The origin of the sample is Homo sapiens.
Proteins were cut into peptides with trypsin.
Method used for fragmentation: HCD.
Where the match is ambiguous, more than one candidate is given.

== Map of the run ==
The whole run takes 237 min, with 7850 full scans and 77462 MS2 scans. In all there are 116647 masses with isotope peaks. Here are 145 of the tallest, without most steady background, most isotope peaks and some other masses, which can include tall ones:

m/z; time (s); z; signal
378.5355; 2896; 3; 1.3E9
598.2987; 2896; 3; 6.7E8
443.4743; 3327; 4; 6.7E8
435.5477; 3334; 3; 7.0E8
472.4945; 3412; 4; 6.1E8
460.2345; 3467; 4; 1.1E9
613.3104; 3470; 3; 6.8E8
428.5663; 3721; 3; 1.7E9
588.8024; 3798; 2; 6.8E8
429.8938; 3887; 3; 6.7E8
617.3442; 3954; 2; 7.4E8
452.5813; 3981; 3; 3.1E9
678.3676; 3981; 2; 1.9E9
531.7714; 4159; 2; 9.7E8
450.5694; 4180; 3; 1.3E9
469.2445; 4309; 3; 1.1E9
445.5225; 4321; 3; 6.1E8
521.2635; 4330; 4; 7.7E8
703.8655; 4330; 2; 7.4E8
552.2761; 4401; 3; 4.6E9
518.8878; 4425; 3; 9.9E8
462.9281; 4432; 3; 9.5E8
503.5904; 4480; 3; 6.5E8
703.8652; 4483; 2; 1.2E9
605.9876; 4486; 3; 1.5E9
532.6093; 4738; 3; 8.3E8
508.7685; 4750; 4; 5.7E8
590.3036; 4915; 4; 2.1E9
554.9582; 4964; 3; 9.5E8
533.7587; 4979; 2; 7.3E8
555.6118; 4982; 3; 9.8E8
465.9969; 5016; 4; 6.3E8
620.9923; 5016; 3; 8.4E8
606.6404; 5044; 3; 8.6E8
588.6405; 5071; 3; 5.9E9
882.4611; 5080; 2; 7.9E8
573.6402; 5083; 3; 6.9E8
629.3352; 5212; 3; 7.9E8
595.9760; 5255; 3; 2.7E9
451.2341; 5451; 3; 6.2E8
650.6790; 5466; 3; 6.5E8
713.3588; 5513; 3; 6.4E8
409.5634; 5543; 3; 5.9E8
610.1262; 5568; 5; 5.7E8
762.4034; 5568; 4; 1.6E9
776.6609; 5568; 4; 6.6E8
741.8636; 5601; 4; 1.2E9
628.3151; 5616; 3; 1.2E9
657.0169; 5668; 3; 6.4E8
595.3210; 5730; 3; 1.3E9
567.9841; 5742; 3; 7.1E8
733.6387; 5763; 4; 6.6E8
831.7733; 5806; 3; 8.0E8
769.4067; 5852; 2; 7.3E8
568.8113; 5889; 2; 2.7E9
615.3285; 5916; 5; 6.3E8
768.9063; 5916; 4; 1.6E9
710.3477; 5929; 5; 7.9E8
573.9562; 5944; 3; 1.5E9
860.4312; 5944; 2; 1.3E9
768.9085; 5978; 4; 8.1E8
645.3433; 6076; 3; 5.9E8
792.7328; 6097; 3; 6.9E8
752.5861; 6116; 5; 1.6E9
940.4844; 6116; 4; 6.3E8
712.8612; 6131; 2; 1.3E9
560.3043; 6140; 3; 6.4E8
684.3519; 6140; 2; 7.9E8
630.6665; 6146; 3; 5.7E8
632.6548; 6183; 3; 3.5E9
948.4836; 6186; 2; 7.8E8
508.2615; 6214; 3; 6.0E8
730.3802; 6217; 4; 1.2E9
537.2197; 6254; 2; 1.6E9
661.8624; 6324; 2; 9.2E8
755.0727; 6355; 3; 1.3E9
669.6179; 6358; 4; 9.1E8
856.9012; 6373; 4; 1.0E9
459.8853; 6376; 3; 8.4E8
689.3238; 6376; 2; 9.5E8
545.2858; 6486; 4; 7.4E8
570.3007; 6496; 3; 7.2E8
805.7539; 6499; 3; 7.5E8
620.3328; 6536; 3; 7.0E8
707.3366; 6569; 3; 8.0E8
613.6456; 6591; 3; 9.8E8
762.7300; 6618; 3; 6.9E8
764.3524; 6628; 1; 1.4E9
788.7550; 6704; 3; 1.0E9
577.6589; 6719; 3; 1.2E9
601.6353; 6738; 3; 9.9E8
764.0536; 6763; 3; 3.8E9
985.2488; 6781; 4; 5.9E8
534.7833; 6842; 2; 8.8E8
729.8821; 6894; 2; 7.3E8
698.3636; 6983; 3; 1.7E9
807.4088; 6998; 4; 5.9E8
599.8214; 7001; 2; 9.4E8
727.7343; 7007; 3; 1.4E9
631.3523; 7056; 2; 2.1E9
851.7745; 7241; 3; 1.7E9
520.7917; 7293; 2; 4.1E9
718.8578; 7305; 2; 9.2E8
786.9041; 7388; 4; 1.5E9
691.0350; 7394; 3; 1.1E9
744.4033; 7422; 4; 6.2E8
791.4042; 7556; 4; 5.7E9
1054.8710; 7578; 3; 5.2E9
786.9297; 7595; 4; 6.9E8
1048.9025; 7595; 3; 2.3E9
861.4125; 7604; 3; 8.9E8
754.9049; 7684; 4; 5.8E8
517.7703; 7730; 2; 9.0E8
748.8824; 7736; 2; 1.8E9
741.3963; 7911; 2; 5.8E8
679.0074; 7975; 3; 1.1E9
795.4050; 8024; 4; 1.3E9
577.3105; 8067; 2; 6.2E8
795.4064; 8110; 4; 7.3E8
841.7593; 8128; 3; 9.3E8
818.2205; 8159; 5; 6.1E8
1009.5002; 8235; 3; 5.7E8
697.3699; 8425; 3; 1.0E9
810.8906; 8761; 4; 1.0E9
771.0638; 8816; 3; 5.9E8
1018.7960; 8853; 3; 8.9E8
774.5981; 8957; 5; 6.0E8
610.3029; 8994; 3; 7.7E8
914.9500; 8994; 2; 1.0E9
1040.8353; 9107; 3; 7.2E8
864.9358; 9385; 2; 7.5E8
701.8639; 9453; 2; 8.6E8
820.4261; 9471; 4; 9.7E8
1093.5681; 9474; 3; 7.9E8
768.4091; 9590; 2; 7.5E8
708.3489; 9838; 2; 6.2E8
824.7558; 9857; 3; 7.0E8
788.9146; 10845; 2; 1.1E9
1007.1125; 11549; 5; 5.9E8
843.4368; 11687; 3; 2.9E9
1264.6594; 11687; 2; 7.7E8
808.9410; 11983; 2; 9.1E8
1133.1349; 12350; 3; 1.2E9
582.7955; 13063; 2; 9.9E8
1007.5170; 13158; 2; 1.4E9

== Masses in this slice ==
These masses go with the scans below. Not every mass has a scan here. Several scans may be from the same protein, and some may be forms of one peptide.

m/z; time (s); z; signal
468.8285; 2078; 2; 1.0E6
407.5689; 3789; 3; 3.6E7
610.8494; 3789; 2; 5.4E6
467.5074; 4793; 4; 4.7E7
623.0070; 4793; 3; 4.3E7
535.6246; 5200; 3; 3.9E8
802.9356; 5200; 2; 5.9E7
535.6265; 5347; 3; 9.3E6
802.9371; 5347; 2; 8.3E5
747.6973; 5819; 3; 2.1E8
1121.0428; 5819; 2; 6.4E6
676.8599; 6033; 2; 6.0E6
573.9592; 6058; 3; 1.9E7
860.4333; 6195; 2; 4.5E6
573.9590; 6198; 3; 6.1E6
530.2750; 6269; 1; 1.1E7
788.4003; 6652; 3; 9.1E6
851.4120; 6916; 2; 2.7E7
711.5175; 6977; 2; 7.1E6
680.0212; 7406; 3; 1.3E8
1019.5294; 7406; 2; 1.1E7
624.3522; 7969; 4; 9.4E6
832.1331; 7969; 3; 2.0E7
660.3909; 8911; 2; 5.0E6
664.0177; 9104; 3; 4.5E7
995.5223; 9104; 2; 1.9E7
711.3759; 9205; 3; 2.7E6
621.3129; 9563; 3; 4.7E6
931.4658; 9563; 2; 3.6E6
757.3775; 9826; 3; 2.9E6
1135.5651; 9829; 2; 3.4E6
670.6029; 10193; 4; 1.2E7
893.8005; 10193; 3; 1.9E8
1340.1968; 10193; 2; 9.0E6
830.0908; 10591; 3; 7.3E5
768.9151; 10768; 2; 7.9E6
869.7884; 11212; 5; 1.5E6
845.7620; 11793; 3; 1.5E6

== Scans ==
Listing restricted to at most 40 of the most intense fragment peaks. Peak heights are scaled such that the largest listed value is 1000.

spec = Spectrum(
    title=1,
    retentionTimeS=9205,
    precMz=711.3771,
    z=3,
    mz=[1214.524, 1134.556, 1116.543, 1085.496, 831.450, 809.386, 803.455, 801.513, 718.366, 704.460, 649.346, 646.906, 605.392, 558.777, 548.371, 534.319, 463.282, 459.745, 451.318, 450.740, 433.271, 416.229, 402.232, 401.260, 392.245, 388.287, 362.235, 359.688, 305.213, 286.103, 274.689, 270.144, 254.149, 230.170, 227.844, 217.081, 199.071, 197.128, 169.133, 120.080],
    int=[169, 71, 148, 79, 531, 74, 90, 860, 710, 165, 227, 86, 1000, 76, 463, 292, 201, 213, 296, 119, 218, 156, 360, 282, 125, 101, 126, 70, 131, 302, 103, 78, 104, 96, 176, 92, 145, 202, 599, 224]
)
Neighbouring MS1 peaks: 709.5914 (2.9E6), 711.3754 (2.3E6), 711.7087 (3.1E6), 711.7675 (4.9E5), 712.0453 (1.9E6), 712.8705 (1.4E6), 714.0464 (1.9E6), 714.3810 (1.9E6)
What it could be: {"[TMTpro]-SAADS[Phospho]ISESVPVGPK[TMTpro]": "99%"}
Marked peaks:
- y3, 605.39
- y5, 801.51
- b5-H3PO4, 718.37
- int. VP-CO, 169.13
- b6-H3PO4, 831.45
- y2, 548.37
- y1, 451.32
- b3, 534.32
- y5++, 401.26
- b4, 649.35
- int. VP, 197.13
- b2, 463.28
- b9-H2O, 1214.52
- y4, 704.46
- int. SE-H2O, 199.07
- whole tag, 305.21
- b1, 392.25
- int. PVG, 254.15
- y2++, 274.69
- int. SE, 217.08
- b9-H3PO4, 1134.56

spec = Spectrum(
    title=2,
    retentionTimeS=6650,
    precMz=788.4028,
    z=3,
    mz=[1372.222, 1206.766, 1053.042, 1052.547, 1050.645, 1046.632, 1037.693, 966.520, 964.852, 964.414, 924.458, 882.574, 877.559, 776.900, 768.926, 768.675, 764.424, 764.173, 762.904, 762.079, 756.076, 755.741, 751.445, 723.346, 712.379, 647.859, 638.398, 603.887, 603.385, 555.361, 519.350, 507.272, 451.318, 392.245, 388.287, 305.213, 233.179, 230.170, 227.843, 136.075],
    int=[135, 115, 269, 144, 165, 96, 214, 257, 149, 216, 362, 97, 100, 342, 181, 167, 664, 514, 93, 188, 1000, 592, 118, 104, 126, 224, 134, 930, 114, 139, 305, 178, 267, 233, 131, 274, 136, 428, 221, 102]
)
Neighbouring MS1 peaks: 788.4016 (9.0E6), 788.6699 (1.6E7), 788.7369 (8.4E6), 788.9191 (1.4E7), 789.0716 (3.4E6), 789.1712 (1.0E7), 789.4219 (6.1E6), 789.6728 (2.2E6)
What it could be: {"[TMTpro]-SDSEGS[Phospho]DYTPGK[TMTpro]K[TMTpro]": "65%", "[TMTpro]-SDSEGSDYT[Phospho]PGK[TMTpro]K[TMTpro]": "20%", "[TMTpro]-SDSEGSDY[Phospho]TPGK[TMTpro]K[TMTpro]": "10%"}
The fragments leave the site open.
Marked peaks (best match):
- p-H3PO4+++ iso1, 756.08
- p-H3PO4+++, 755.74
- y4++, 519.35
- whole tag, 305.21
- y1, 451.32
- b1, 392.25
- b7-H3PO4, 964.41
- y4, 1037.69
- b2, 507.27
- b4, 723.35
- Y immonium, 136.08

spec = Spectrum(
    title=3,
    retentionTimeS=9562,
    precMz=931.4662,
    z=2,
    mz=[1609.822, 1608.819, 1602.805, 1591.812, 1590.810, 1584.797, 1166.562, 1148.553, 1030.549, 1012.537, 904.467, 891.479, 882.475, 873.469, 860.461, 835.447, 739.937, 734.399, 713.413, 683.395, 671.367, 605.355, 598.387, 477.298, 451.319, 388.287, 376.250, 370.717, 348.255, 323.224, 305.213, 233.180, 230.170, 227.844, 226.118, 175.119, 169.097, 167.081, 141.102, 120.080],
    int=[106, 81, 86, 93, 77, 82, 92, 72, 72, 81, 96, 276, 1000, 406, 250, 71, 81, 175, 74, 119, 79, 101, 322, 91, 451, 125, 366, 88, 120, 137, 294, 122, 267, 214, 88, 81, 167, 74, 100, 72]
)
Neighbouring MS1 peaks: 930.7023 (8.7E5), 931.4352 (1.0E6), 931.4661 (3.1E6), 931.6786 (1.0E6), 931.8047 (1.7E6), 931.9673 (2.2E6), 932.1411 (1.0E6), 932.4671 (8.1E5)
What it could be: {"[TMTpro]-ATQETS[Phospho]FDFK[TMTpro]": "95%"}
Marked peaks:
- p-H3PO4++, 882.48
- y1, 451.32
- b1, 376.25
- y2, 598.39
- whole tag, 305.21
- b4, 734.40
- a1, 348.26
- b3, 605.36
- b6-H3PO4, 904.47
- b8-H3PO4, 1166.56
- b2, 477.30
- y3, 713.41
- y6-H3PO4, 1030.55
- F immonium, 120.08
- b5, 835.45

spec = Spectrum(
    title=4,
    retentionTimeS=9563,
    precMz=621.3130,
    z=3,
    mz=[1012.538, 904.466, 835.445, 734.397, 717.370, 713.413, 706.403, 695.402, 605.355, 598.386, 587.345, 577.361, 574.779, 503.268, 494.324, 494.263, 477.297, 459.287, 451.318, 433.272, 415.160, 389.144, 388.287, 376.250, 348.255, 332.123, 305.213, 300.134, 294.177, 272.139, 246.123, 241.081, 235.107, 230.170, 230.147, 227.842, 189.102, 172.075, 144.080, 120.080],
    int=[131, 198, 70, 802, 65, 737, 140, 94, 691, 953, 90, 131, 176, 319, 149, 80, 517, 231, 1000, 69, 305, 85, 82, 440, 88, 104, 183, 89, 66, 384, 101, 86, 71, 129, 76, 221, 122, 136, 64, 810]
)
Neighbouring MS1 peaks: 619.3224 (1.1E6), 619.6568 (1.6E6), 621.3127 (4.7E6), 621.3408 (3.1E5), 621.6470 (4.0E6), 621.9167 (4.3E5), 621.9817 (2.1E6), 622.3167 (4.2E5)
The same neutral mass as scan 3, at another charge and at about the same time. Recurring here: that scan's b1, b2, b3, b4, b5, y1, y2 and y3.
What it could be: {"[TMTpro]-ATQETS[Phospho]FDFK[TMTpro]": "95%"}
Marked peaks:
- y1, 451.32
- y2, 598.39
- F immonium, 120.08
- b4, 734.40
- y3, 713.41
- b3, 605.36
- b2, 477.30
- b1, 376.25
- b2-H2O, 459.29
- b6-H3PO4, 904.47
- whole tag, 305.21
- a4, 706.40
- a3, 577.36
- y3-H2O, 695.40
- b3-H2O, 587.35
- a1, 348.26
- b5, 835.45
- b4-NH3, 717.37

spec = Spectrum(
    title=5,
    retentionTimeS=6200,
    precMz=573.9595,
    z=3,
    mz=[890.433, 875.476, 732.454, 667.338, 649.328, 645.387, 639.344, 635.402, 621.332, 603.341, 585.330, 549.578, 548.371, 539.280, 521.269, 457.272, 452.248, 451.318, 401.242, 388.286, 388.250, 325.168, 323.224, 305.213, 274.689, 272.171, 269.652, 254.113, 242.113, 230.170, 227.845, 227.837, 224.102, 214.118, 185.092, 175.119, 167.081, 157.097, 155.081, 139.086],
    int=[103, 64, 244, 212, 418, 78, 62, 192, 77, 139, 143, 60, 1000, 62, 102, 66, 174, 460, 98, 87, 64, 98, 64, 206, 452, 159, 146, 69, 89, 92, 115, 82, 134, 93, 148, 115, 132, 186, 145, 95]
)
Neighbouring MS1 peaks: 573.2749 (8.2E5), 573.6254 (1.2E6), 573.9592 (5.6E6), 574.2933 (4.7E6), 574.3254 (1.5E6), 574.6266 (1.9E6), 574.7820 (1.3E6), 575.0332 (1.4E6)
What it could be: {"[TMTpro]-M[Oxidation]SQPGS[Phospho]PSPK[TMTpro]": "98%"}
Marked peaks:
- y2, 548.37
- y1, 451.32
- y2++, 274.69
- b3-H2O, 649.33
- y4, 732.45
- b3, 667.34
- whole tag, 305.21
- y3, 635.40
- int. PS-CO, 157.10
- b1, 452.25
- int. PS, 185.09
- int. PG, 155.08
- b3-CH4SO, 603.34
- int. PS-H2O, 167.08
- b6-H3PO4, 890.43
- b2-H2O, 521.27
- y5-H3PO4++, 401.24
- a3, 639.34
- b2, 539.28

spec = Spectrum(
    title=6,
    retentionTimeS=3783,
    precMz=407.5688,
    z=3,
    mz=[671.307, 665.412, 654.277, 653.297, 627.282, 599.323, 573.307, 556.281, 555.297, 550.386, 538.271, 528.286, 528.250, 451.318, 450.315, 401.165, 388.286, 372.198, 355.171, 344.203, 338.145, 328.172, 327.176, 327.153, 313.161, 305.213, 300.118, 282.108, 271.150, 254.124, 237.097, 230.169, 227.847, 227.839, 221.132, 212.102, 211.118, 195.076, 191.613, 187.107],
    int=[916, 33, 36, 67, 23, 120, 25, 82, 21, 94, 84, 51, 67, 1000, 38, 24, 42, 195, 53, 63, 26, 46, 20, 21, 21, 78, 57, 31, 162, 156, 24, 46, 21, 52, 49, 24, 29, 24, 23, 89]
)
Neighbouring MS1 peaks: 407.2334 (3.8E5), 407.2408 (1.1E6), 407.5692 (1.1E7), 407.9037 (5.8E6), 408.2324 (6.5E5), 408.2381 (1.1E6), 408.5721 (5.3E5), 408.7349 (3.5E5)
What it could be: {"NRTPSDVK[TMTpro]": "99%"}
Marked peaks:
- y1, 451.32
- b6, 671.31
- b3, 372.20
- b2, 271.15
- b2-NH3, 254.12
- y2, 550.39
- b5-H2O, 538.27
- b5, 556.28
- whole tag, 305.21
- b6-H2O, 653.30
- a3, 344.20
- int. PSD, 300.12
- b3-NH3, 355.17
- a5, 528.29
- b6-NH3, 654.28
- y3, 665.41
- int. PSD-H2O, 282.11
- int. TPSD, 401.17
- b6-H2O++, 327.15

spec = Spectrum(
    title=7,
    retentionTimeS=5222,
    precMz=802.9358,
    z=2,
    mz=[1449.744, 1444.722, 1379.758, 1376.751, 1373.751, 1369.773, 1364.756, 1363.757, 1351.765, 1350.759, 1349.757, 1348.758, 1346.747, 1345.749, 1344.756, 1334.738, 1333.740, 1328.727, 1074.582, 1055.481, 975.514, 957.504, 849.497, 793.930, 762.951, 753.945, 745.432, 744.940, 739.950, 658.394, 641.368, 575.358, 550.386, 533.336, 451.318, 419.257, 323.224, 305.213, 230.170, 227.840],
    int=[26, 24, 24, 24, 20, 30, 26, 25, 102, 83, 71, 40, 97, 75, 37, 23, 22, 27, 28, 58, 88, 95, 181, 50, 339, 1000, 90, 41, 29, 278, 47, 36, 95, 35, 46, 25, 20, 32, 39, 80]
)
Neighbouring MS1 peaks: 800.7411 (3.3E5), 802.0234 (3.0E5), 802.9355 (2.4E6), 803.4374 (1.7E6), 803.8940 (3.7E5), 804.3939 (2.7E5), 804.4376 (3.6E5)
Against scan 6, the neutral mass is about 384.17 Da heavier. Shared peaks include scan 6's y1 and y2. Moved by the same mass: that scan's b6 to 1055.48.
What it could be: {"[TMTpro]-NRT[Phospho]PSDVK[TMTpro]": "99%"}
Marked peaks:
- p-H3PO4++, 753.95
- b3-H3PO4, 658.39
- y5, 849.50
- b6-H3PO4, 957.50
- y2, 550.39
- b6, 1055.48
- p-H2O++, 793.93
- y1, 451.32
- b2, 575.36
- whole tag, 305.21
- b1, 419.26

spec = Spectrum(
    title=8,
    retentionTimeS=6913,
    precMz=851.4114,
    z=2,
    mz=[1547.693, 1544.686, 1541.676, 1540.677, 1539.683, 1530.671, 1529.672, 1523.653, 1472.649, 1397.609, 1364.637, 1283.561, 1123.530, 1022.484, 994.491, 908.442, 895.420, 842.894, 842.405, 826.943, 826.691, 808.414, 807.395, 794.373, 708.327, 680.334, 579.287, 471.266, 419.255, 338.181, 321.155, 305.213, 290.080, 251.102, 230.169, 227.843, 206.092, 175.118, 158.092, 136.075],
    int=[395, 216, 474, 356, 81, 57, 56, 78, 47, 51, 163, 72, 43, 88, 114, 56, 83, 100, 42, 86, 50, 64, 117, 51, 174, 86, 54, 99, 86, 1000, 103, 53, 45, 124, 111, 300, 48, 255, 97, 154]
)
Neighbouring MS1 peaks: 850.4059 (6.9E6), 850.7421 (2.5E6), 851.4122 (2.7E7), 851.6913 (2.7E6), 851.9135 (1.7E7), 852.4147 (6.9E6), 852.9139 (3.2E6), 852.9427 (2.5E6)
What it could be: {"[TMTpro]-NC[Carbamidomethyl]EVTNLNDYR": "99%"}
Marked peaks:
- y2, 338.18
- y1, 175.12
- b3, 708.33
- b9, 1364.64
- Y immonium, 136.08
- b4, 807.40
- y8, 994.49
- y2-NH3, 321.16
- p-NH3++, 842.89
- y1-NH3, 158.09
- b6, 1022.48
- b1, 419.26
- y5, 680.33
- y7, 895.42
- y10, 1283.56
- b5, 908.44
- b2, 579.29
- whole tag, 305.21
- y6, 794.37
- int. C[Carbamidomethyl]E, 290.08
- y9, 1123.53
- p-H2O++, 842.41

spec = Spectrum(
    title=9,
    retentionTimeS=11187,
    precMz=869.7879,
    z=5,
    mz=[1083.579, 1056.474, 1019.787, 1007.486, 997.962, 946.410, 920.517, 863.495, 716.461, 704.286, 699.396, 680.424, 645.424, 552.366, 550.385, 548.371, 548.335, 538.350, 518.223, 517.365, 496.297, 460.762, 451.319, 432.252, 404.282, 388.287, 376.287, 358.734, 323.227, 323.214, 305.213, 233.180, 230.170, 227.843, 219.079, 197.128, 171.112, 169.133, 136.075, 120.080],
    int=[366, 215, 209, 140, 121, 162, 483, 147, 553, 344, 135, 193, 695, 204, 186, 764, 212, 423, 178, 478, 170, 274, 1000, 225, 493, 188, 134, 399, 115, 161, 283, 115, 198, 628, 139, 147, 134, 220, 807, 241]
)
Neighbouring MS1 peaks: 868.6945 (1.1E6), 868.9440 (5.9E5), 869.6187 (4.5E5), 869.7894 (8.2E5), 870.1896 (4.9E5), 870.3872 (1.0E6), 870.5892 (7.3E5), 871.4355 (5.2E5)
What it could be: unidentified

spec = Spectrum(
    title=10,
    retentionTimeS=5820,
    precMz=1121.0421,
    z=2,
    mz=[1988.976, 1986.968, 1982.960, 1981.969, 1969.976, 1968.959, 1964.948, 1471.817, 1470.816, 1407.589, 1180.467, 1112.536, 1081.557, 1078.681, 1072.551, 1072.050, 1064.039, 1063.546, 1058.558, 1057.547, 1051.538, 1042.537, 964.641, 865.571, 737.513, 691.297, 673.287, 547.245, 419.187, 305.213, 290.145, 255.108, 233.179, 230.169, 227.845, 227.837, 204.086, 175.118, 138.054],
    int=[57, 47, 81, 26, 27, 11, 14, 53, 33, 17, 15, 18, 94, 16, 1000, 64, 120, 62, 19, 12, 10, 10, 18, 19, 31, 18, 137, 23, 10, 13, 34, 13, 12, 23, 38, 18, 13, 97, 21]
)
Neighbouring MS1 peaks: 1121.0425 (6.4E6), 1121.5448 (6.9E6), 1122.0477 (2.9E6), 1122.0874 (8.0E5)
What it could be: {"[TMTpro]-K[TMTpro]QVNYNDGS[Phospho]QEDR": "98%"}
Marked peaks:
- y6-H3PO4, 673.29
- y1, 175.12
- p-H3PO4++, 1072.05
- b7 iso1, 1471.82
- y2, 290.15
- b7, 1470.82
- b1, 737.51
- y4, 547.25
- b2, 865.57
- b3, 964.64
- p-NH3++, 1112.54
- b4, 1078.68
- whole tag, 305.21
- y3, 419.19

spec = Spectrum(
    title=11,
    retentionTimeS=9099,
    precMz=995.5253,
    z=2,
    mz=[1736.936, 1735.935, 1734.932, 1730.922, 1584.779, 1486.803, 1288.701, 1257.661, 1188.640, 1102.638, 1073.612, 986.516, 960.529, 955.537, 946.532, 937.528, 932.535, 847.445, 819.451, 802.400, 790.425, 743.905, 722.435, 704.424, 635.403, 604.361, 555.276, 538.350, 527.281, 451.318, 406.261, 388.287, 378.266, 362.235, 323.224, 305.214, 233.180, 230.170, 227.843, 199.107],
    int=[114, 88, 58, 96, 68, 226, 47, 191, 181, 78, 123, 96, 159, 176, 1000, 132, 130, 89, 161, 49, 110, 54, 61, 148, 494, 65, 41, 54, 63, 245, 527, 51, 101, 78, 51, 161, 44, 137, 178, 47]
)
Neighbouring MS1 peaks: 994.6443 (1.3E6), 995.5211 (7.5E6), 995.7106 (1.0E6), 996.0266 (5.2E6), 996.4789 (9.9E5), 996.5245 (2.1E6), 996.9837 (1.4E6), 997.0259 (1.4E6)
What it could be: {"[TMTpro]-TPTGEGLLDS[Phospho]PSK[TMTpro]": "99%"}
Marked peaks:
- p-H3PO4++, 946.53
- b1, 406.26
- y3, 635.40
- y1, 451.32
- y12-H3PO4, 1486.80
- b10-H3PO4, 1257.66
- b9, 1188.64
- whole tag, 305.21
- y5-H3PO4, 819.45
- b7, 960.53
- y4-H3PO4, 704.42
- y6-H3PO4, 932.54
- b8, 1073.61
- b5, 790.43
- a1, 378.27
- p-H2O++, 986.52
- b6, 847.45
- y8-H3PO4, 1102.64
- y12, 1584.78
- b3, 604.36
- y12-H3PO4++, 743.91
- y2, 538.35
- y4, 802.40
- int. PT, 199.11
- y10-H3PO4, 1288.70
- int. PTGEGL, 555.28

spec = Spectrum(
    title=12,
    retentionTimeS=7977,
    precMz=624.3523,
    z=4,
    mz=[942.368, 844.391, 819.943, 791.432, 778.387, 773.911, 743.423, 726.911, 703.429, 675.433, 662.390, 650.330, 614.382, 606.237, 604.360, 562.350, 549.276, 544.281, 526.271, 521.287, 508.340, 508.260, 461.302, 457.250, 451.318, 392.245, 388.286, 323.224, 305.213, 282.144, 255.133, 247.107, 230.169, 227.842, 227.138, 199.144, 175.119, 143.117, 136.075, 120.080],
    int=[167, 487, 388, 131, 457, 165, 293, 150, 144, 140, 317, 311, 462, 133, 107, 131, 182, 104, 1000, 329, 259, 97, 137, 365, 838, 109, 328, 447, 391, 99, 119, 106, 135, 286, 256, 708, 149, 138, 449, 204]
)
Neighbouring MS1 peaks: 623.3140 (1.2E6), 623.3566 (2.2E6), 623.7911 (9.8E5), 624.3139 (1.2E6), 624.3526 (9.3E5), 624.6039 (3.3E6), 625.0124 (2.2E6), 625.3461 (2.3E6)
What it could be: {"[TMTpro]-SEEQLK[TMTpro]EEGIEYK[TMTpro]": "99%"}
Marked peaks:
- y1, 451.32
- y2, 614.38
- b4, 778.39
- Y immonium, 136.08
- whole tag, 305.21
- b9++, 819.94
- b2, 521.29
- b6++, 662.39
- b3, 650.33
- y3, 743.42
- b7++, 726.91
- int. LK[TMTpro]E, 675.43
- b8++, 791.43
- b1, 392.25

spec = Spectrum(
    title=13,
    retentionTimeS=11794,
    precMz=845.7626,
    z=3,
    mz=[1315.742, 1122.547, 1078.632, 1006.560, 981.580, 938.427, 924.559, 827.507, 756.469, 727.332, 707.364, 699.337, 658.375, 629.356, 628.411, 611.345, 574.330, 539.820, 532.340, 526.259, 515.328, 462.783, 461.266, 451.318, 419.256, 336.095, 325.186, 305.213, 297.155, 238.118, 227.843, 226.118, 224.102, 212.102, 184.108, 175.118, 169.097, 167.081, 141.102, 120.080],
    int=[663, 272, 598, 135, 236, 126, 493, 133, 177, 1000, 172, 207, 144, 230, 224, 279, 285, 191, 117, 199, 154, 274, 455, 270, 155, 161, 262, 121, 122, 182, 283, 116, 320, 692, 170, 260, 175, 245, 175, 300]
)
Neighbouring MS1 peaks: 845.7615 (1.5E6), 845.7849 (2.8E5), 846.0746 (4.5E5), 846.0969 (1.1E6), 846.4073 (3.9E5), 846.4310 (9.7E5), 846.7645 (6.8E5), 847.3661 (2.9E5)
What it could be: {"[TMTpro]-SS[Phospho]PAPNLAPAS[Phospho]PGPAQLQLVR": "80%", "[TMTpro]-S[Phospho]SPAPNLAPAS[Phospho]PGPAQLQLVR": "20%"}
The fragments leave the site open.
Marked peaks (best match):
- b4, 727.33
- int. PN, 212.10
- y13-H3PO4, 1315.74
- y10, 1078.63
- y8, 924.56
- b2-H3PO4, 461.27
- y11-H3PO4++, 574.33
- y8++, 462.78
- b8, 1122.55
- int. PNL, 325.19
- y1, 175.12
- y9, 981.58
- b4-H3PO4, 629.36
- y5, 628.41
- a4, 699.34
- y10++, 539.82
- y6, 756.47
- int. PA, 169.10
- int. PA-CO, 141.10
- y13++, 707.36
- int. PN-CO, 184.11
- int. S[Phospho]PA, 336.10
- y4, 515.33
- y13-H3PO4++, 658.38
- y7, 827.51
- b6, 938.43
- int. PAQ, 297.16
- whole tag, 305.21
- int. GPA, 226.12

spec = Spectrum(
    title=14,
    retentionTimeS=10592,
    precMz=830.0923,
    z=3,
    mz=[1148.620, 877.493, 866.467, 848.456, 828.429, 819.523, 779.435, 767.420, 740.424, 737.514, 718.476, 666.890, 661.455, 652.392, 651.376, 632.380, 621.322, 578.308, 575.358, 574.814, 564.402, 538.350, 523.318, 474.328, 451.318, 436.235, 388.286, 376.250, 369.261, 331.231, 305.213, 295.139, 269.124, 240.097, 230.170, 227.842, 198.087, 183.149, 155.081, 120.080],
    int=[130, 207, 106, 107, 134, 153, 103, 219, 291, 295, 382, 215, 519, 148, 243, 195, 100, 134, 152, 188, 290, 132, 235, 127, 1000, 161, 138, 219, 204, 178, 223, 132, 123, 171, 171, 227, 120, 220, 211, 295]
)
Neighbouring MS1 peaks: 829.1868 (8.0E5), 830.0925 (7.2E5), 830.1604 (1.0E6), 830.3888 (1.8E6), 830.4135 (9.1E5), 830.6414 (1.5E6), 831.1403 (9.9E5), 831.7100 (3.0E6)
What it could be: unassigned

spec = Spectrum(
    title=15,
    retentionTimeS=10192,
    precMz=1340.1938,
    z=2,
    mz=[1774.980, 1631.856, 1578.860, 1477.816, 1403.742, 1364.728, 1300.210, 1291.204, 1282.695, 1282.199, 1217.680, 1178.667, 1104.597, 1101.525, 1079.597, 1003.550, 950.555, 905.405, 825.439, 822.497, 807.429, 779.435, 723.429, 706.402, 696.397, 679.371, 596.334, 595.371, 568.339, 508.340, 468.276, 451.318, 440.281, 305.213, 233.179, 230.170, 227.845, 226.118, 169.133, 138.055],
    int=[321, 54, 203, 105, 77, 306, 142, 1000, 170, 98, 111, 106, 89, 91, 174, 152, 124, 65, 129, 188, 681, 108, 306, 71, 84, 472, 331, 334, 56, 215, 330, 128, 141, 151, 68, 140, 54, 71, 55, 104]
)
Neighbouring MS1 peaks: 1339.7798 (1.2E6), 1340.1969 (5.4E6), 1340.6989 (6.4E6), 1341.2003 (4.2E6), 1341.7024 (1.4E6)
What it could be: {"[TMTpro]-YQT[Phospho]QPVTLGEVEQVQSGK[TMTpro]": "99%"}
Marked peaks:
- p-H3PO4++, 1291.20
- b4-H3PO4, 807.43
- b3-H3PO4, 679.37
- y3, 595.37
- b2, 596.33
- b1, 468.28
- y14, 1774.98
- y4, 723.43
- y10, 1364.73
- y2, 508.34
- y12, 1578.86
- y5, 822.50
- y7, 1079.60
- b6-H3PO4, 1003.55
- whole tag, 305.21
- a1, 440.28
- y1, 451.32
- y6, 950.56
- b8-H3PO4, 1217.68
- y8, 1178.67
- y11, 1477.82
- b6, 1101.53
- b7-H3PO4, 1104.60
- b10-H3PO4, 1403.74
- int. QP, 226.12
- y4-NH3, 706.40
- b4, 905.41
- a2, 568.34
- b12-H3PO4, 1631.86

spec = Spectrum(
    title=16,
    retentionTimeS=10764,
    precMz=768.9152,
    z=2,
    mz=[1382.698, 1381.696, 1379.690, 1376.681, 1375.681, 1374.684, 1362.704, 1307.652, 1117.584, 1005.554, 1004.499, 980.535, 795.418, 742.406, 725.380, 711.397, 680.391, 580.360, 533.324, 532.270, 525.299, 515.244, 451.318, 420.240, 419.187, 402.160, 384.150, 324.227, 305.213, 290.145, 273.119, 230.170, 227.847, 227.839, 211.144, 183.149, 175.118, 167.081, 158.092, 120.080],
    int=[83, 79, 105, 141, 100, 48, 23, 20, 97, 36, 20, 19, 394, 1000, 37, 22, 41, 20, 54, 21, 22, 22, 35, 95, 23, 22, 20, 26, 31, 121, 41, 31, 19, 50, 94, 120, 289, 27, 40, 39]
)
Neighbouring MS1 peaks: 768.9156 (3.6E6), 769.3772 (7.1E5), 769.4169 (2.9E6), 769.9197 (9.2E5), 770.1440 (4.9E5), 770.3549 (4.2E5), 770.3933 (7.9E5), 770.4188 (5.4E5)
What it could be: {"[TMTpro]-DLFDPIIEDR": "99%"}
Marked peaks:
- y6, 742.41
- b4, 795.42
- y1, 175.12
- y2, 290.15
- int. PI-CO, 183.15
- y9, 1117.58
- b1, 420.24
- int. PI, 211.14
- b2, 533.32
- y2-NH3, 273.12
- b3, 680.39
- y1-NH3, 158.09
- F immonium, 120.08
- y6-NH3, 725.38
- b6, 1005.55
- whole tag, 305.21
- int. PII, 324.23
- y3, 419.19
- b9, 1362.70
- y4-NH3, 515.24
- y3-NH3, 402.16
- y4, 532.27
- y8, 1004.50

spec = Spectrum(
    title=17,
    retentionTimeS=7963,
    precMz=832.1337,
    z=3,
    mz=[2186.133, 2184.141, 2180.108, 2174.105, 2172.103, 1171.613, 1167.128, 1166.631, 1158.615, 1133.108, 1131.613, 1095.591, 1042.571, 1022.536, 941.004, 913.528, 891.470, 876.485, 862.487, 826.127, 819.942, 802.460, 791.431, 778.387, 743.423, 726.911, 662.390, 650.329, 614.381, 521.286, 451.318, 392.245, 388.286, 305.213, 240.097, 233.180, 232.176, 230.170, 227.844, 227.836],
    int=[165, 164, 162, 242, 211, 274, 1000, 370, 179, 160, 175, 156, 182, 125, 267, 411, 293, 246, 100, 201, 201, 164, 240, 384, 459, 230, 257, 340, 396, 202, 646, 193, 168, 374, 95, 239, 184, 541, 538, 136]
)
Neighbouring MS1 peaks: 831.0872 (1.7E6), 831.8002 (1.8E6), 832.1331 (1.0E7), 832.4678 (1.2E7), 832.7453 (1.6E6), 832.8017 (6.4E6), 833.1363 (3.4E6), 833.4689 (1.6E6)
Same neutral mass as scan 12, at another charge and at about the same time. Recurring here: that scan's b4, b6++, b7++, b8++, b9++, y1, y2 and y3.
What it could be: {"[TMTpro]-SEEQLK[TMTpro]EEGIEYK[TMTpro]": "99%"}
Marked peaks:
- y1, 451.32
- y3, 743.42
- y5, 913.53
- y2, 614.38
- b4, 778.39
- whole tag, 305.21
- b3, 650.33
- b5, 891.47
- y7, 1171.61
- b11++, 941.00
- b6++, 662.39
- b10++, 876.49
- b8++, 791.43
- b7++, 726.91
- b2, 521.29
- p-H2O+++, 826.13
- b9++, 819.94
- b1, 392.25
- y6, 1042.57
- y8++, 802.46
- b12++, 1022.54

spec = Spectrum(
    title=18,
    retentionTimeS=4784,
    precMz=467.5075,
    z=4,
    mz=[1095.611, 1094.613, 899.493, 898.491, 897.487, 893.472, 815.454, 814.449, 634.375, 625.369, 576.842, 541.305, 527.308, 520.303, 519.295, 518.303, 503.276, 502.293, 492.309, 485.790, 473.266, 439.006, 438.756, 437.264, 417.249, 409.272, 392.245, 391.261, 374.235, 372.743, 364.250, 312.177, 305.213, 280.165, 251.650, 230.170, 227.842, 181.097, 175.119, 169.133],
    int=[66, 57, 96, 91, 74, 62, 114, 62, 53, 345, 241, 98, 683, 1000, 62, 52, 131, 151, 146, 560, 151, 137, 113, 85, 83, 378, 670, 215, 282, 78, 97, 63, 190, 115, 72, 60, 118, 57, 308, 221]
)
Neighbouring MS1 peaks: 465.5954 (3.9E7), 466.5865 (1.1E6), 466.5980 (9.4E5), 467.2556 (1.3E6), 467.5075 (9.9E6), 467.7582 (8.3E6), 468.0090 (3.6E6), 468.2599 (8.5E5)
What it could be: {"[TMTpro]-SQPVT[Phospho]PEK[TMTpro]HR": "99%"}
Marked peaks:
- b2, 520.30
- y6-H3PO4++, 527.31
- b1, 392.25
- y5++, 485.79
- y8-H3PO4++, 625.37
- y1, 175.12
- y7-H3PO4++, 576.84
- whole tag, 305.21
- b2-H2O, 502.29
- a2, 492.31
- b2-NH3, 503.28
- a1, 364.25
- y4++, 437.26
- y3++, 372.74
- y2, 312.18

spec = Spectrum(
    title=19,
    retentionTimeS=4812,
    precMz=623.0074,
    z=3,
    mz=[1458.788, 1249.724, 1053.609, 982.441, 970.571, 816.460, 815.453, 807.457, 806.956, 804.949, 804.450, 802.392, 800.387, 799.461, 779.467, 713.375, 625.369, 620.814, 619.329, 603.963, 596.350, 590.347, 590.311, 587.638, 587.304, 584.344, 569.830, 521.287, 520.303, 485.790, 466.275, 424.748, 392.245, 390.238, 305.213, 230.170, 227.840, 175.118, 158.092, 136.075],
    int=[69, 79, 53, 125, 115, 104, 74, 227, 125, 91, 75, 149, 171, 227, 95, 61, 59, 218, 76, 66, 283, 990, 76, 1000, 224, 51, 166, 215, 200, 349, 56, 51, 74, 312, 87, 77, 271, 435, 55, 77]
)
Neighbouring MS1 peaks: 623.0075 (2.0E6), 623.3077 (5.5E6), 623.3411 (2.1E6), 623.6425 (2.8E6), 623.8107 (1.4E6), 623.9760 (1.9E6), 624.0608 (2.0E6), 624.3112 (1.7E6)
Same neutral mass as scan 18, in a different charge state and at about the same time. The peaks in common include scan 18's b1, b2, y1 and y5++.
What it could be: {"[TMTpro]-SQPVT[Phospho]PEK[TMTpro]HR": "99%"}
Marked peaks:
- p-H3PO4+++, 590.35
- y1, 175.12
- y5++, 485.79
- b5-H3PO4, 799.46
- b2, 520.30
- y5, 970.57
- whole tag, 305.21
- y8-H3PO4, 1249.72
- b1, 392.25
- y8-H3PO4++, 625.37
- y1-NH3, 158.09
- y6-H3PO4, 1053.61

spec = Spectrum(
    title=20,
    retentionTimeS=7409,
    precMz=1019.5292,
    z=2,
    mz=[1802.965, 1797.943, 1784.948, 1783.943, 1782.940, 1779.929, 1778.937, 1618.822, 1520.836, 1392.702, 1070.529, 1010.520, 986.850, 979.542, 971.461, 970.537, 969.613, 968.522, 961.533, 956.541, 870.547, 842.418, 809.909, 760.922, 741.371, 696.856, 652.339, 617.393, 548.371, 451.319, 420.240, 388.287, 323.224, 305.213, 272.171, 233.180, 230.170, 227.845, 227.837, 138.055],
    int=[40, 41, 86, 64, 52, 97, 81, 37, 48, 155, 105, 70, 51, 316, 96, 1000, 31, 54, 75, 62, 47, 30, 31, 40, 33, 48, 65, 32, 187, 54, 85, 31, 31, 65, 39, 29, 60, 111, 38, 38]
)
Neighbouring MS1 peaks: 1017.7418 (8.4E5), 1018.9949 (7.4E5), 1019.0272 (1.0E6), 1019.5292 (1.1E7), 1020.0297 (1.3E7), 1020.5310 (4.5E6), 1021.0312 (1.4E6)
What it could be: {"[TMTpro]-DSSFTEVPRS[Phospho]PK[TMTpro]": "99%"}
Marked peaks:
- p-H3PO4++, 970.54
- y2, 548.37
- b10-H3PO4, 1392.70
- b7, 1070.53
- b6, 971.46
- b1, 420.24
- p-H2O++, 1010.52
- whole tag, 305.21
- y5, 968.52
- y1, 451.32
- y11-H3PO4, 1520.84
- b10-H3PO4++, 696.86
- y5-H3PO4, 870.55
- y11-H3PO4++, 760.92
- y11, 1618.82
- b4, 741.37
- y3-H3PO4, 617.39
- y11++, 809.91
- y6-H3PO4, 969.61
- b5, 842.42

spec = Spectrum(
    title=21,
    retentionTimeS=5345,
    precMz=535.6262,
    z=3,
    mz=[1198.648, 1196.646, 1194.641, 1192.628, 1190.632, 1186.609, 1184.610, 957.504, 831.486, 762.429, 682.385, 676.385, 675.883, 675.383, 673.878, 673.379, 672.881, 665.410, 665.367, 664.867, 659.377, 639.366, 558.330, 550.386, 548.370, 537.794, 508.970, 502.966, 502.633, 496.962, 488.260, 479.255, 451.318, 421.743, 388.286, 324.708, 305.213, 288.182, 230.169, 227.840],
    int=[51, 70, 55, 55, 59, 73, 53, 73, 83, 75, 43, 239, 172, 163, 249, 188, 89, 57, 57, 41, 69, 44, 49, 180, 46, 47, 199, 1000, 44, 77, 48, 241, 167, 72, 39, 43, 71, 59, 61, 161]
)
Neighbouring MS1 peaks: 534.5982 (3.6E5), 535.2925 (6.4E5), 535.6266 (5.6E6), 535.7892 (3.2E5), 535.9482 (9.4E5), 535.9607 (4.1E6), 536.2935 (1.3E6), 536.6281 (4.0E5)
Against scan 6, the neutral mass is about 384.17 Da heavier. Shared peaks include that scan's y1, y2 and y3.
What it could be: {"[TMTpro]-NRTPS[Phospho]DVK[TMTpro]": "95%"}
Marked peaks:
- p-H3PO4+++, 502.97
- b6-H3PO4++, 479.26
- y2, 550.39
- y1, 451.32
- y5-H3PO4, 831.49
- b6-H3PO4, 957.50
- y7, 1186.61
- b5-H3PO4++, 421.74
- whole tag, 305.21
- b3-NH3, 659.38
- b2++, 288.18
- y3, 665.41
- b2-NH3, 558.33

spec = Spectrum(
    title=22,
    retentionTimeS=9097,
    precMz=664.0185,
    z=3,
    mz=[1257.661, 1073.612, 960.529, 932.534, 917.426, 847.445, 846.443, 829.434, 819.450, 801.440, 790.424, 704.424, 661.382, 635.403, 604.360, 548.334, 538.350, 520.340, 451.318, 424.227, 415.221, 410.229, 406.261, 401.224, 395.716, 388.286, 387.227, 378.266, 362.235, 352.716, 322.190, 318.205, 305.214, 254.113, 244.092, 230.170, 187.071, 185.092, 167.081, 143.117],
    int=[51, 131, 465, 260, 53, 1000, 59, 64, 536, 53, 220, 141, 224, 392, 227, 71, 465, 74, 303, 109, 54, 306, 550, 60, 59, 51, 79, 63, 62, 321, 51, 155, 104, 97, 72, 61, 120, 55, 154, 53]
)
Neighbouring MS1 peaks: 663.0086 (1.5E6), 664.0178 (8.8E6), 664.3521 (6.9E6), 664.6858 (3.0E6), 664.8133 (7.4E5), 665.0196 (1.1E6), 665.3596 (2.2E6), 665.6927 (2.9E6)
Same neutral mass as scan 11, at another charge and at about the same time. Shared peaks include that scan's b3, b5, b6, b7, b8, y1, y2 and y3.
What it could be: {"[TMTpro]-TPTGEGLLDS[Phospho]PSK[TMTpro]": "99%"}
Marked peaks:
- b6, 847.45
- b1, 406.26
- y5-H3PO4, 819.45
- y2, 538.35
- b7, 960.53
- y3, 635.40
- y4-H3PO4++, 352.72
- y5-H3PO4++, 410.23
- y1, 451.32
- y6-H3PO4, 932.53
- b3, 604.36
- b4, 661.38
- b5, 790.42
- y3++, 318.21
- int. PS-H2O, 167.08
- y4-H3PO4, 704.42
- b8, 1073.61
- int. GE, 187.07
- whole tag, 305.21
- y2-H2O, 520.34
- int. GEG, 244.09
- b6-H2O, 829.43
- a1, 378.27
- int. PS, 185.09
- y5, 917.43
- b10-H3PO4, 1257.66

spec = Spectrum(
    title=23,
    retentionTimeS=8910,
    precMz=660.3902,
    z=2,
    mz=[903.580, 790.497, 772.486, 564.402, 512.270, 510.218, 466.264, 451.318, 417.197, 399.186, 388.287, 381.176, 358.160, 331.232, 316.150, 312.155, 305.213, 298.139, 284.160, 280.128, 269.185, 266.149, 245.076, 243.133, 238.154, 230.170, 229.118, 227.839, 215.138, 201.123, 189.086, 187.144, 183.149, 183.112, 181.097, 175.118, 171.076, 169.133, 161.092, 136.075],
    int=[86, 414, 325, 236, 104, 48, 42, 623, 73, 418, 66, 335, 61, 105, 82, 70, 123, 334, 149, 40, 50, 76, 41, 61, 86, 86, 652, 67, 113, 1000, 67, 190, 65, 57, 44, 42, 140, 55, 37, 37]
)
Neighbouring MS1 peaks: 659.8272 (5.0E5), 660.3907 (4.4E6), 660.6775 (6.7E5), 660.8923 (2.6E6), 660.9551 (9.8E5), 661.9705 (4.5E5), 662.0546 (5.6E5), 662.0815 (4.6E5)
What it could be: {"DLSTIEPLK[TMTpro]": "65%", "DISTLEPLK[TMTpro]": "30%"}
Mass alone cannot separate the I and L versions.
Marked peaks (best match):
- a2, 201.12
- b2, 229.12
- y1, 451.32
- b4-H2O, 399.19
- y4, 790.50
- b3-H2O, 298.14
- y4-H2O, 772.49
- y2, 564.40
- int. TI-CO, 187.14
- int. ST-H2O, 171.08
- whole tag, 305.21
- int. TI, 215.14
- b5-H2O, 512.27
- y5, 903.58
- b3, 316.15
- b4, 417.20
- int. ST, 189.09
- int. IE, 243.13
- int. ST-CO, 161.09

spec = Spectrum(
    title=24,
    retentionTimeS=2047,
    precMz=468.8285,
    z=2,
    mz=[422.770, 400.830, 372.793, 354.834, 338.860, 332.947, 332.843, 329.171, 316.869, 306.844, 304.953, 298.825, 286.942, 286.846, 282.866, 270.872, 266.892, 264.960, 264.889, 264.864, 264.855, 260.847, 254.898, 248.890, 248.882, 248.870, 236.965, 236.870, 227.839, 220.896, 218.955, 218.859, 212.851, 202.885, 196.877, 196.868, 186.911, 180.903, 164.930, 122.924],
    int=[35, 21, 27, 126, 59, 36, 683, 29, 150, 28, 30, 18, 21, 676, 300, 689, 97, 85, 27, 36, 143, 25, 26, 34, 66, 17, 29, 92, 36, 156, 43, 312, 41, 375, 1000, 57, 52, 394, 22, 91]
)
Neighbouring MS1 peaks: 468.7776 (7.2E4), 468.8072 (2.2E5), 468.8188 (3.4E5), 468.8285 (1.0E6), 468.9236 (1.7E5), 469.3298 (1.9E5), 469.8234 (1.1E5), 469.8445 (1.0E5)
What it could be: unassigned

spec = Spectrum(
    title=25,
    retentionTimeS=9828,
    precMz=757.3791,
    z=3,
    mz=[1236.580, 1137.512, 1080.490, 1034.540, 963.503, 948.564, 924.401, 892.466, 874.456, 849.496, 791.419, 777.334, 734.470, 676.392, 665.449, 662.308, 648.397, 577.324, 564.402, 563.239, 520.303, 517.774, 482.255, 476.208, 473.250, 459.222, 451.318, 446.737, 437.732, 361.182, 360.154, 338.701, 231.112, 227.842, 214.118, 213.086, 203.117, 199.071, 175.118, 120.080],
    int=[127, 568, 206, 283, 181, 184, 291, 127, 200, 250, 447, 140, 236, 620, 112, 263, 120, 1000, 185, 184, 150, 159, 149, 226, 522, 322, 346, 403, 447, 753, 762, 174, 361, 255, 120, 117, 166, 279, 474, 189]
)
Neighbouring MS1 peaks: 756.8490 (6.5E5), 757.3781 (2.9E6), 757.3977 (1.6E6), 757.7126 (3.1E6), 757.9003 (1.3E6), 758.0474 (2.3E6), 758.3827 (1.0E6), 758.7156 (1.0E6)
What it could be: {"[TMTpro]-GTGGVDTAAVGGVFDVSN[Deamidated]ADR": "99%"}
Marked peaks:
- b4, 577.32
- y3, 361.18
- b5, 676.39
- y11, 1137.51
- y1, 175.12
- b6, 791.42
- y8, 924.40
- b9, 1034.54
- y6, 662.31
- y4, 476.21
- y10, 1080.49
- b7-H2O, 874.46
- F immonium, 120.08
- y5, 563.24
- b8, 963.50
- b3, 520.30
- y7, 777.33
- y12, 1236.58
- b7, 892.47
- int. GGV, 214.12
- a5, 648.40

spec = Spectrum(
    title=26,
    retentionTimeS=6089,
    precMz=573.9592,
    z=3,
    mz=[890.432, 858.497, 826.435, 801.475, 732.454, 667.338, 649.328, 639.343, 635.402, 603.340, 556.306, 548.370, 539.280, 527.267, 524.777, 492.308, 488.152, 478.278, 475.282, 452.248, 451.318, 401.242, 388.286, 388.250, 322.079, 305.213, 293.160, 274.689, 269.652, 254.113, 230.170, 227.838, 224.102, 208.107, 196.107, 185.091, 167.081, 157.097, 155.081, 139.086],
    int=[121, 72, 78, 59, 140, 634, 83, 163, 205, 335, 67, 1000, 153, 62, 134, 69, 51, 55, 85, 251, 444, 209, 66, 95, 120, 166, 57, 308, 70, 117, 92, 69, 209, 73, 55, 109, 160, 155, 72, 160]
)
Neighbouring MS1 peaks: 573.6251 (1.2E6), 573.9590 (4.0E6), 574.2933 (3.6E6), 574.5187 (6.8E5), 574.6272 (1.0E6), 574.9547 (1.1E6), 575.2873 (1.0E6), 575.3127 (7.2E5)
The same precursor as scan 5, but 2 min earlier. Recurring here: scan 5's b1, b2, b3, y1, y2, y2++, y3 and y4.
What it could be: {"[TMTpro]-M[Oxidation]SQPGS[Phospho]PSPK[TMTpro]": "99%"}
Marked peaks:
- y2, 548.37
- b3, 667.34
- y1, 451.32
- b3-CH4SO, 603.34
- y2++, 274.69
- b1, 452.25
- y5-H3PO4++, 401.24
- y3, 635.40
- whole tag, 305.21
- a3, 639.34
- int. PS-H2O, 167.08
- int. PS-CO, 157.10
- b2, 539.28
- y4, 732.45
- b6-H3PO4, 890.43
- int. PGS[Phospho], 322.08
- int. PS, 185.09
- b2-CH4SO, 475.28
- b3-H2O, 649.33
- y6-H3PO4, 858.50
- int. PG, 155.08
- y7++, 527.27
- y5-H3PO4, 801.48
- y7-H3PO4++, 478.28

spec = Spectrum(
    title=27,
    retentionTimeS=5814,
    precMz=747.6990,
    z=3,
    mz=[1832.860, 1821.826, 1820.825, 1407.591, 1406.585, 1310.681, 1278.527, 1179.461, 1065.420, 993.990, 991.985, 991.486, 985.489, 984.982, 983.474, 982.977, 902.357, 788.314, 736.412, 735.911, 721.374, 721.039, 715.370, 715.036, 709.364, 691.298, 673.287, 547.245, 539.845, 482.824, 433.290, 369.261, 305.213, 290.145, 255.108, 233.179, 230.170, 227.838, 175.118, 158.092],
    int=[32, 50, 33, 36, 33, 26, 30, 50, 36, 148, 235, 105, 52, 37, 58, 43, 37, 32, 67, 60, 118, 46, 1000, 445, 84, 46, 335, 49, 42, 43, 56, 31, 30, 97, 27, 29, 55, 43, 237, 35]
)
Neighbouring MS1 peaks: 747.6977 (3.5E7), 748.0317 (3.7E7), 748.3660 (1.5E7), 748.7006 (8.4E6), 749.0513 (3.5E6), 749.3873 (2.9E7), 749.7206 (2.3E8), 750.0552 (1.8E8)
The same neutral mass as scan 10, at another charge and at about the same time. Recurring here: that scan's y1, y2 and y4.
What it could be: {"[TMTpro]-K[TMTpro]QVNYNDGS[Phospho]QEDR": "99%"}
Marked peaks:
- p-H3PO4+++ iso1, 715.37
- p-H3PO4+++, 715.04
- y6-H3PO4, 673.29
- y1, 175.12
- y2, 290.15
- b7++ iso1, 736.41
- b7++, 735.91
- b2++, 433.29
- y10-H3PO4, 1179.46
- y4, 547.25
- b3++, 482.82
- b4++, 539.85
- y8-H3PO4, 902.36
- y9-H3PO4, 1065.42
- y12-H3PO4 iso1, 1407.59
- y1-NH3, 158.09
- y12-H3PO4, 1406.59
- y7-H3PO4, 788.31
- b1++, 369.26
- y11-H3PO4, 1278.53
- whole tag, 305.21

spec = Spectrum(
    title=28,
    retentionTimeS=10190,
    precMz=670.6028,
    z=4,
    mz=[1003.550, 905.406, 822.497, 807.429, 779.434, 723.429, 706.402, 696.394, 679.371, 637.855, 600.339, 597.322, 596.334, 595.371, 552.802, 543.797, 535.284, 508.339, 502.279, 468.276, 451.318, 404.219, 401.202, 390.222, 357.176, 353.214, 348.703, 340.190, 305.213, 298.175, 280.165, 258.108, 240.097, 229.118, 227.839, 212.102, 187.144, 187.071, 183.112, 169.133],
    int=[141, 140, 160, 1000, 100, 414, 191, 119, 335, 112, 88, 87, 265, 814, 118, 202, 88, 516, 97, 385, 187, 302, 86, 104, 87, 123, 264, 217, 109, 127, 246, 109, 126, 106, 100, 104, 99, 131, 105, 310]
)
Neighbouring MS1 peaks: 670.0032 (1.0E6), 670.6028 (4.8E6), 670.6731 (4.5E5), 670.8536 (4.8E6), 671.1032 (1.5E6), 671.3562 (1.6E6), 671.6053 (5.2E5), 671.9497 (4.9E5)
Same neutral mass as scan 15, at another charge and at about the same time. The peaks in common include scan 15's b1, b2, b4, y1, y2, y3, y4 and y5.
What it could be: {"[TMTpro]-YQT[Phospho]QPVTLGEVEQVQSGK[TMTpro]": "99%"}
Marked peaks:
- b4-H3PO4, 807.43
- y3, 595.37
- y2, 508.34
- y4, 723.43
- b1, 468.28
- b3-H3PO4, 679.37
- b2, 596.33
- int. PVT-H2O, 280.17
- y4-NH3, 706.40
- y1, 451.32
- y5, 822.50
- b6-H3PO4, 1003.55
- b4, 905.41
- int. GE, 187.07
- int. PVT, 298.18
- int. EQ-H2O, 240.10
- y4-H2O++, 353.21
- whole tag, 305.21
- int. EQ, 258.11
- int. EV, 229.12
- int. VEQ, 357.18
- int. PVTLGE, 597.32
- int. TLGE, 401.20

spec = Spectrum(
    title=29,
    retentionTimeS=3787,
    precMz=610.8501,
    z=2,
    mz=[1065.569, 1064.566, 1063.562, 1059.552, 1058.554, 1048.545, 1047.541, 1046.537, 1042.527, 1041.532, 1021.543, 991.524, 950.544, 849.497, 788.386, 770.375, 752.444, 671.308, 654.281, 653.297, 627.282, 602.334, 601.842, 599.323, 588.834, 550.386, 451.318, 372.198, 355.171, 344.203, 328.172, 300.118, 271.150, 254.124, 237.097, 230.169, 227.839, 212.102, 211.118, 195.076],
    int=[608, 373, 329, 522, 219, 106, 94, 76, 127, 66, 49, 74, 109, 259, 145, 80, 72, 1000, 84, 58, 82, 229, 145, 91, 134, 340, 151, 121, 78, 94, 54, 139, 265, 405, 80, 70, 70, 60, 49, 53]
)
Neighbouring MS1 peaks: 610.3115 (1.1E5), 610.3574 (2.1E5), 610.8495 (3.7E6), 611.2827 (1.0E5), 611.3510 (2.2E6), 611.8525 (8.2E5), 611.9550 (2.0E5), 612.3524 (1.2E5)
Same neutral mass as scan 6, at another charge and at about the same time. Recurring here: that scan's b2, b3, b6, y1 and y2.
What it could be: {"NRTPSDVK[TMTpro]": "99%"}
Marked peaks:
- b6, 671.31
- b2-NH3, 254.12
- y2, 550.39
- b2, 271.15
- y5, 849.50
- p-NH3++, 602.33
- y1, 451.32
- p-H2O++, 601.84
- int. PSD, 300.12
- b3, 372.20
- y6, 950.54
- a3, 344.20
- b6-NH3, 654.28
- b7, 770.38
- b3-NH3, 355.17
- y4, 752.44
- b6-H2O, 653.30

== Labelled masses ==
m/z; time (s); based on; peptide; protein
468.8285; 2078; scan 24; unknown; -
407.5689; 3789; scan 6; NRTPSDVK[TMTpro]; ANP32A (or a close relative)
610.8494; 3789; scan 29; NRTPSDVK[TMTpro]; ANP32A (or a close relative)
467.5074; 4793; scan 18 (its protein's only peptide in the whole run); [TMTpro]-SQPVT[Phospho]PEK[TMTpro]HR; TERF1 (rests on one peptide)
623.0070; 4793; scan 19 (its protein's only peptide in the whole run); [TMTpro]-SQPVT[Phospho]PEK[TMTpro]HR; TERF1 (rests on one peptide)
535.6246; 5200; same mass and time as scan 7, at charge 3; [TMTpro]-NRT[Phospho]PSDVK[TMTpro]; ANP32A (or a close relative)
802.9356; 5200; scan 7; [TMTpro]-NRT[Phospho]PSDVK[TMTpro]; ANP32A (or a close relative)
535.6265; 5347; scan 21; [TMTpro]-NRTPS[Phospho]DVK[TMTpro]; ANP32A (or a close relative)
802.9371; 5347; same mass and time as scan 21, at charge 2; [TMTpro]-NRTPS[Phospho]DVK[TMTpro]; ANP32A (or a close relative)
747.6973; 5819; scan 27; [TMTpro]-K[TMTpro]QVNYNDGS[Phospho]QEDR; CHD4
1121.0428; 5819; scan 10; [TMTpro]-K[TMTpro]QVNYNDGS[Phospho]QEDR; CHD4
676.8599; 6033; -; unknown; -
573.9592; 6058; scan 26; [TMTpro]-M[Oxidation]SQPGS[Phospho]PSPK[TMTpro]; CHD4
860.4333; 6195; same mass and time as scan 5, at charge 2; [TMTpro]-M[Oxidation]SQPGS[Phospho]PSPK[TMTpro]; CHD4
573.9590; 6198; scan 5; [TMTpro]-M[Oxidation]SQPGS[Phospho]PSPK[TMTpro]; CHD4
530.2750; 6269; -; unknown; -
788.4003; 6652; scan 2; [TMTpro]-SDSEGS[Phospho]DYTPGK[TMTpro]K[TMTpro] (site uncertain); CHD4
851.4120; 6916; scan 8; [TMTpro]-NC[Carbamidomethyl]EVTNLNDYR; ANP32A (or a close relative)
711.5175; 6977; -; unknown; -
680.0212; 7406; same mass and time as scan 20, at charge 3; [TMTpro]-DSSFTEVPRS[Phospho]PK[TMTpro]; SVIL
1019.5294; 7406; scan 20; [TMTpro]-DSSFTEVPRS[Phospho]PK[TMTpro]; SVIL
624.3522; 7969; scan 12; [TMTpro]-SEEQLK[TMTpro]EEGIEYK[TMTpro]; DLD
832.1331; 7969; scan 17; [TMTpro]-SEEQLK[TMTpro]EEGIEYK[TMTpro]; DLD
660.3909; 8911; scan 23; DLSTIEPLK[TMTpro] (I or L uncertain); ANP32A (or a close relative)
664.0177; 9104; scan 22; [TMTpro]-TPTGEGLLDS[Phospho]PSK[TMTpro]; SVIL
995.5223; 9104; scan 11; [TMTpro]-TPTGEGLLDS[Phospho]PSK[TMTpro]; SVIL
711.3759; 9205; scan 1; [TMTpro]-SAADS[Phospho]ISESVPVGPK[TMTpro]; USP5
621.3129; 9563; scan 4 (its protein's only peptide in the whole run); [TMTpro]-ATQETS[Phospho]FDFK[TMTpro]; NEPRO (rests on one peptide)
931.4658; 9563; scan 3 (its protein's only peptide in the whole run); [TMTpro]-ATQETS[Phospho]FDFK[TMTpro]; NEPRO (rests on one peptide)
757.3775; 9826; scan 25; [TMTpro]-GTGGVDTAAVGGVFDVSN[Deamidated]ADR; CKB
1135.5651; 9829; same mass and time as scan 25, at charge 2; [TMTpro]-GTGGVDTAAVGGVFDVSN[Deamidated]ADR; CKB
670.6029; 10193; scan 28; [TMTpro]-YQT[Phospho]QPVTLGEVEQVQSGK[TMTpro]; SVIL
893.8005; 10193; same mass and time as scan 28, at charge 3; [TMTpro]-YQT[Phospho]QPVTLGEVEQVQSGK[TMTpro]; SVIL
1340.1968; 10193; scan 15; [TMTpro]-YQT[Phospho]QPVTLGEVEQVQSGK[TMTpro]; SVIL
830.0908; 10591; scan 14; unknown; -
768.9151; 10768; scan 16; [TMTpro]-DLFDPIIEDR; CKB
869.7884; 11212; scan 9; unknown; -
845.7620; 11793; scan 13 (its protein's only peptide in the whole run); [TMTpro]-SS[Phospho]PAPNLAPAS[Phospho]PGPAQLQLVR (site uncertain); KANK3 (rests on one peptide)

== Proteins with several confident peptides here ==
- Scans 2, 5, 10, 26 and 27: 3 peptides of Chromodomain-helicase-DNA-binding protein 4 (CHD4, Q14839). These scans cover residues 103-115, 1341-1353 and 1530-1539 of its 1912 residues.
- Scans 6, 7, 8, 21, 23 and 29: 3 peptides of Acidic leucine-rich nuclear phosphoprotein 32 family member A (ANP32A, P39687). These scans cover residues 13-20, 102-110 and 122-132 of its 249 residues. Each could also come from a close relative.
- Scans 11, 15, 20, 22 and 28: 3 peptides of Supervillin (SVIL, O95425). These scans cover residues 236-247, 850-867 and 1111-1123 of its 2214 residues.
- Scans 16 and 25: 2 peptides of Creatine kinase B-type (CKB, P12277). These scans cover residues 87-96 and 321-341 of its 381 residues.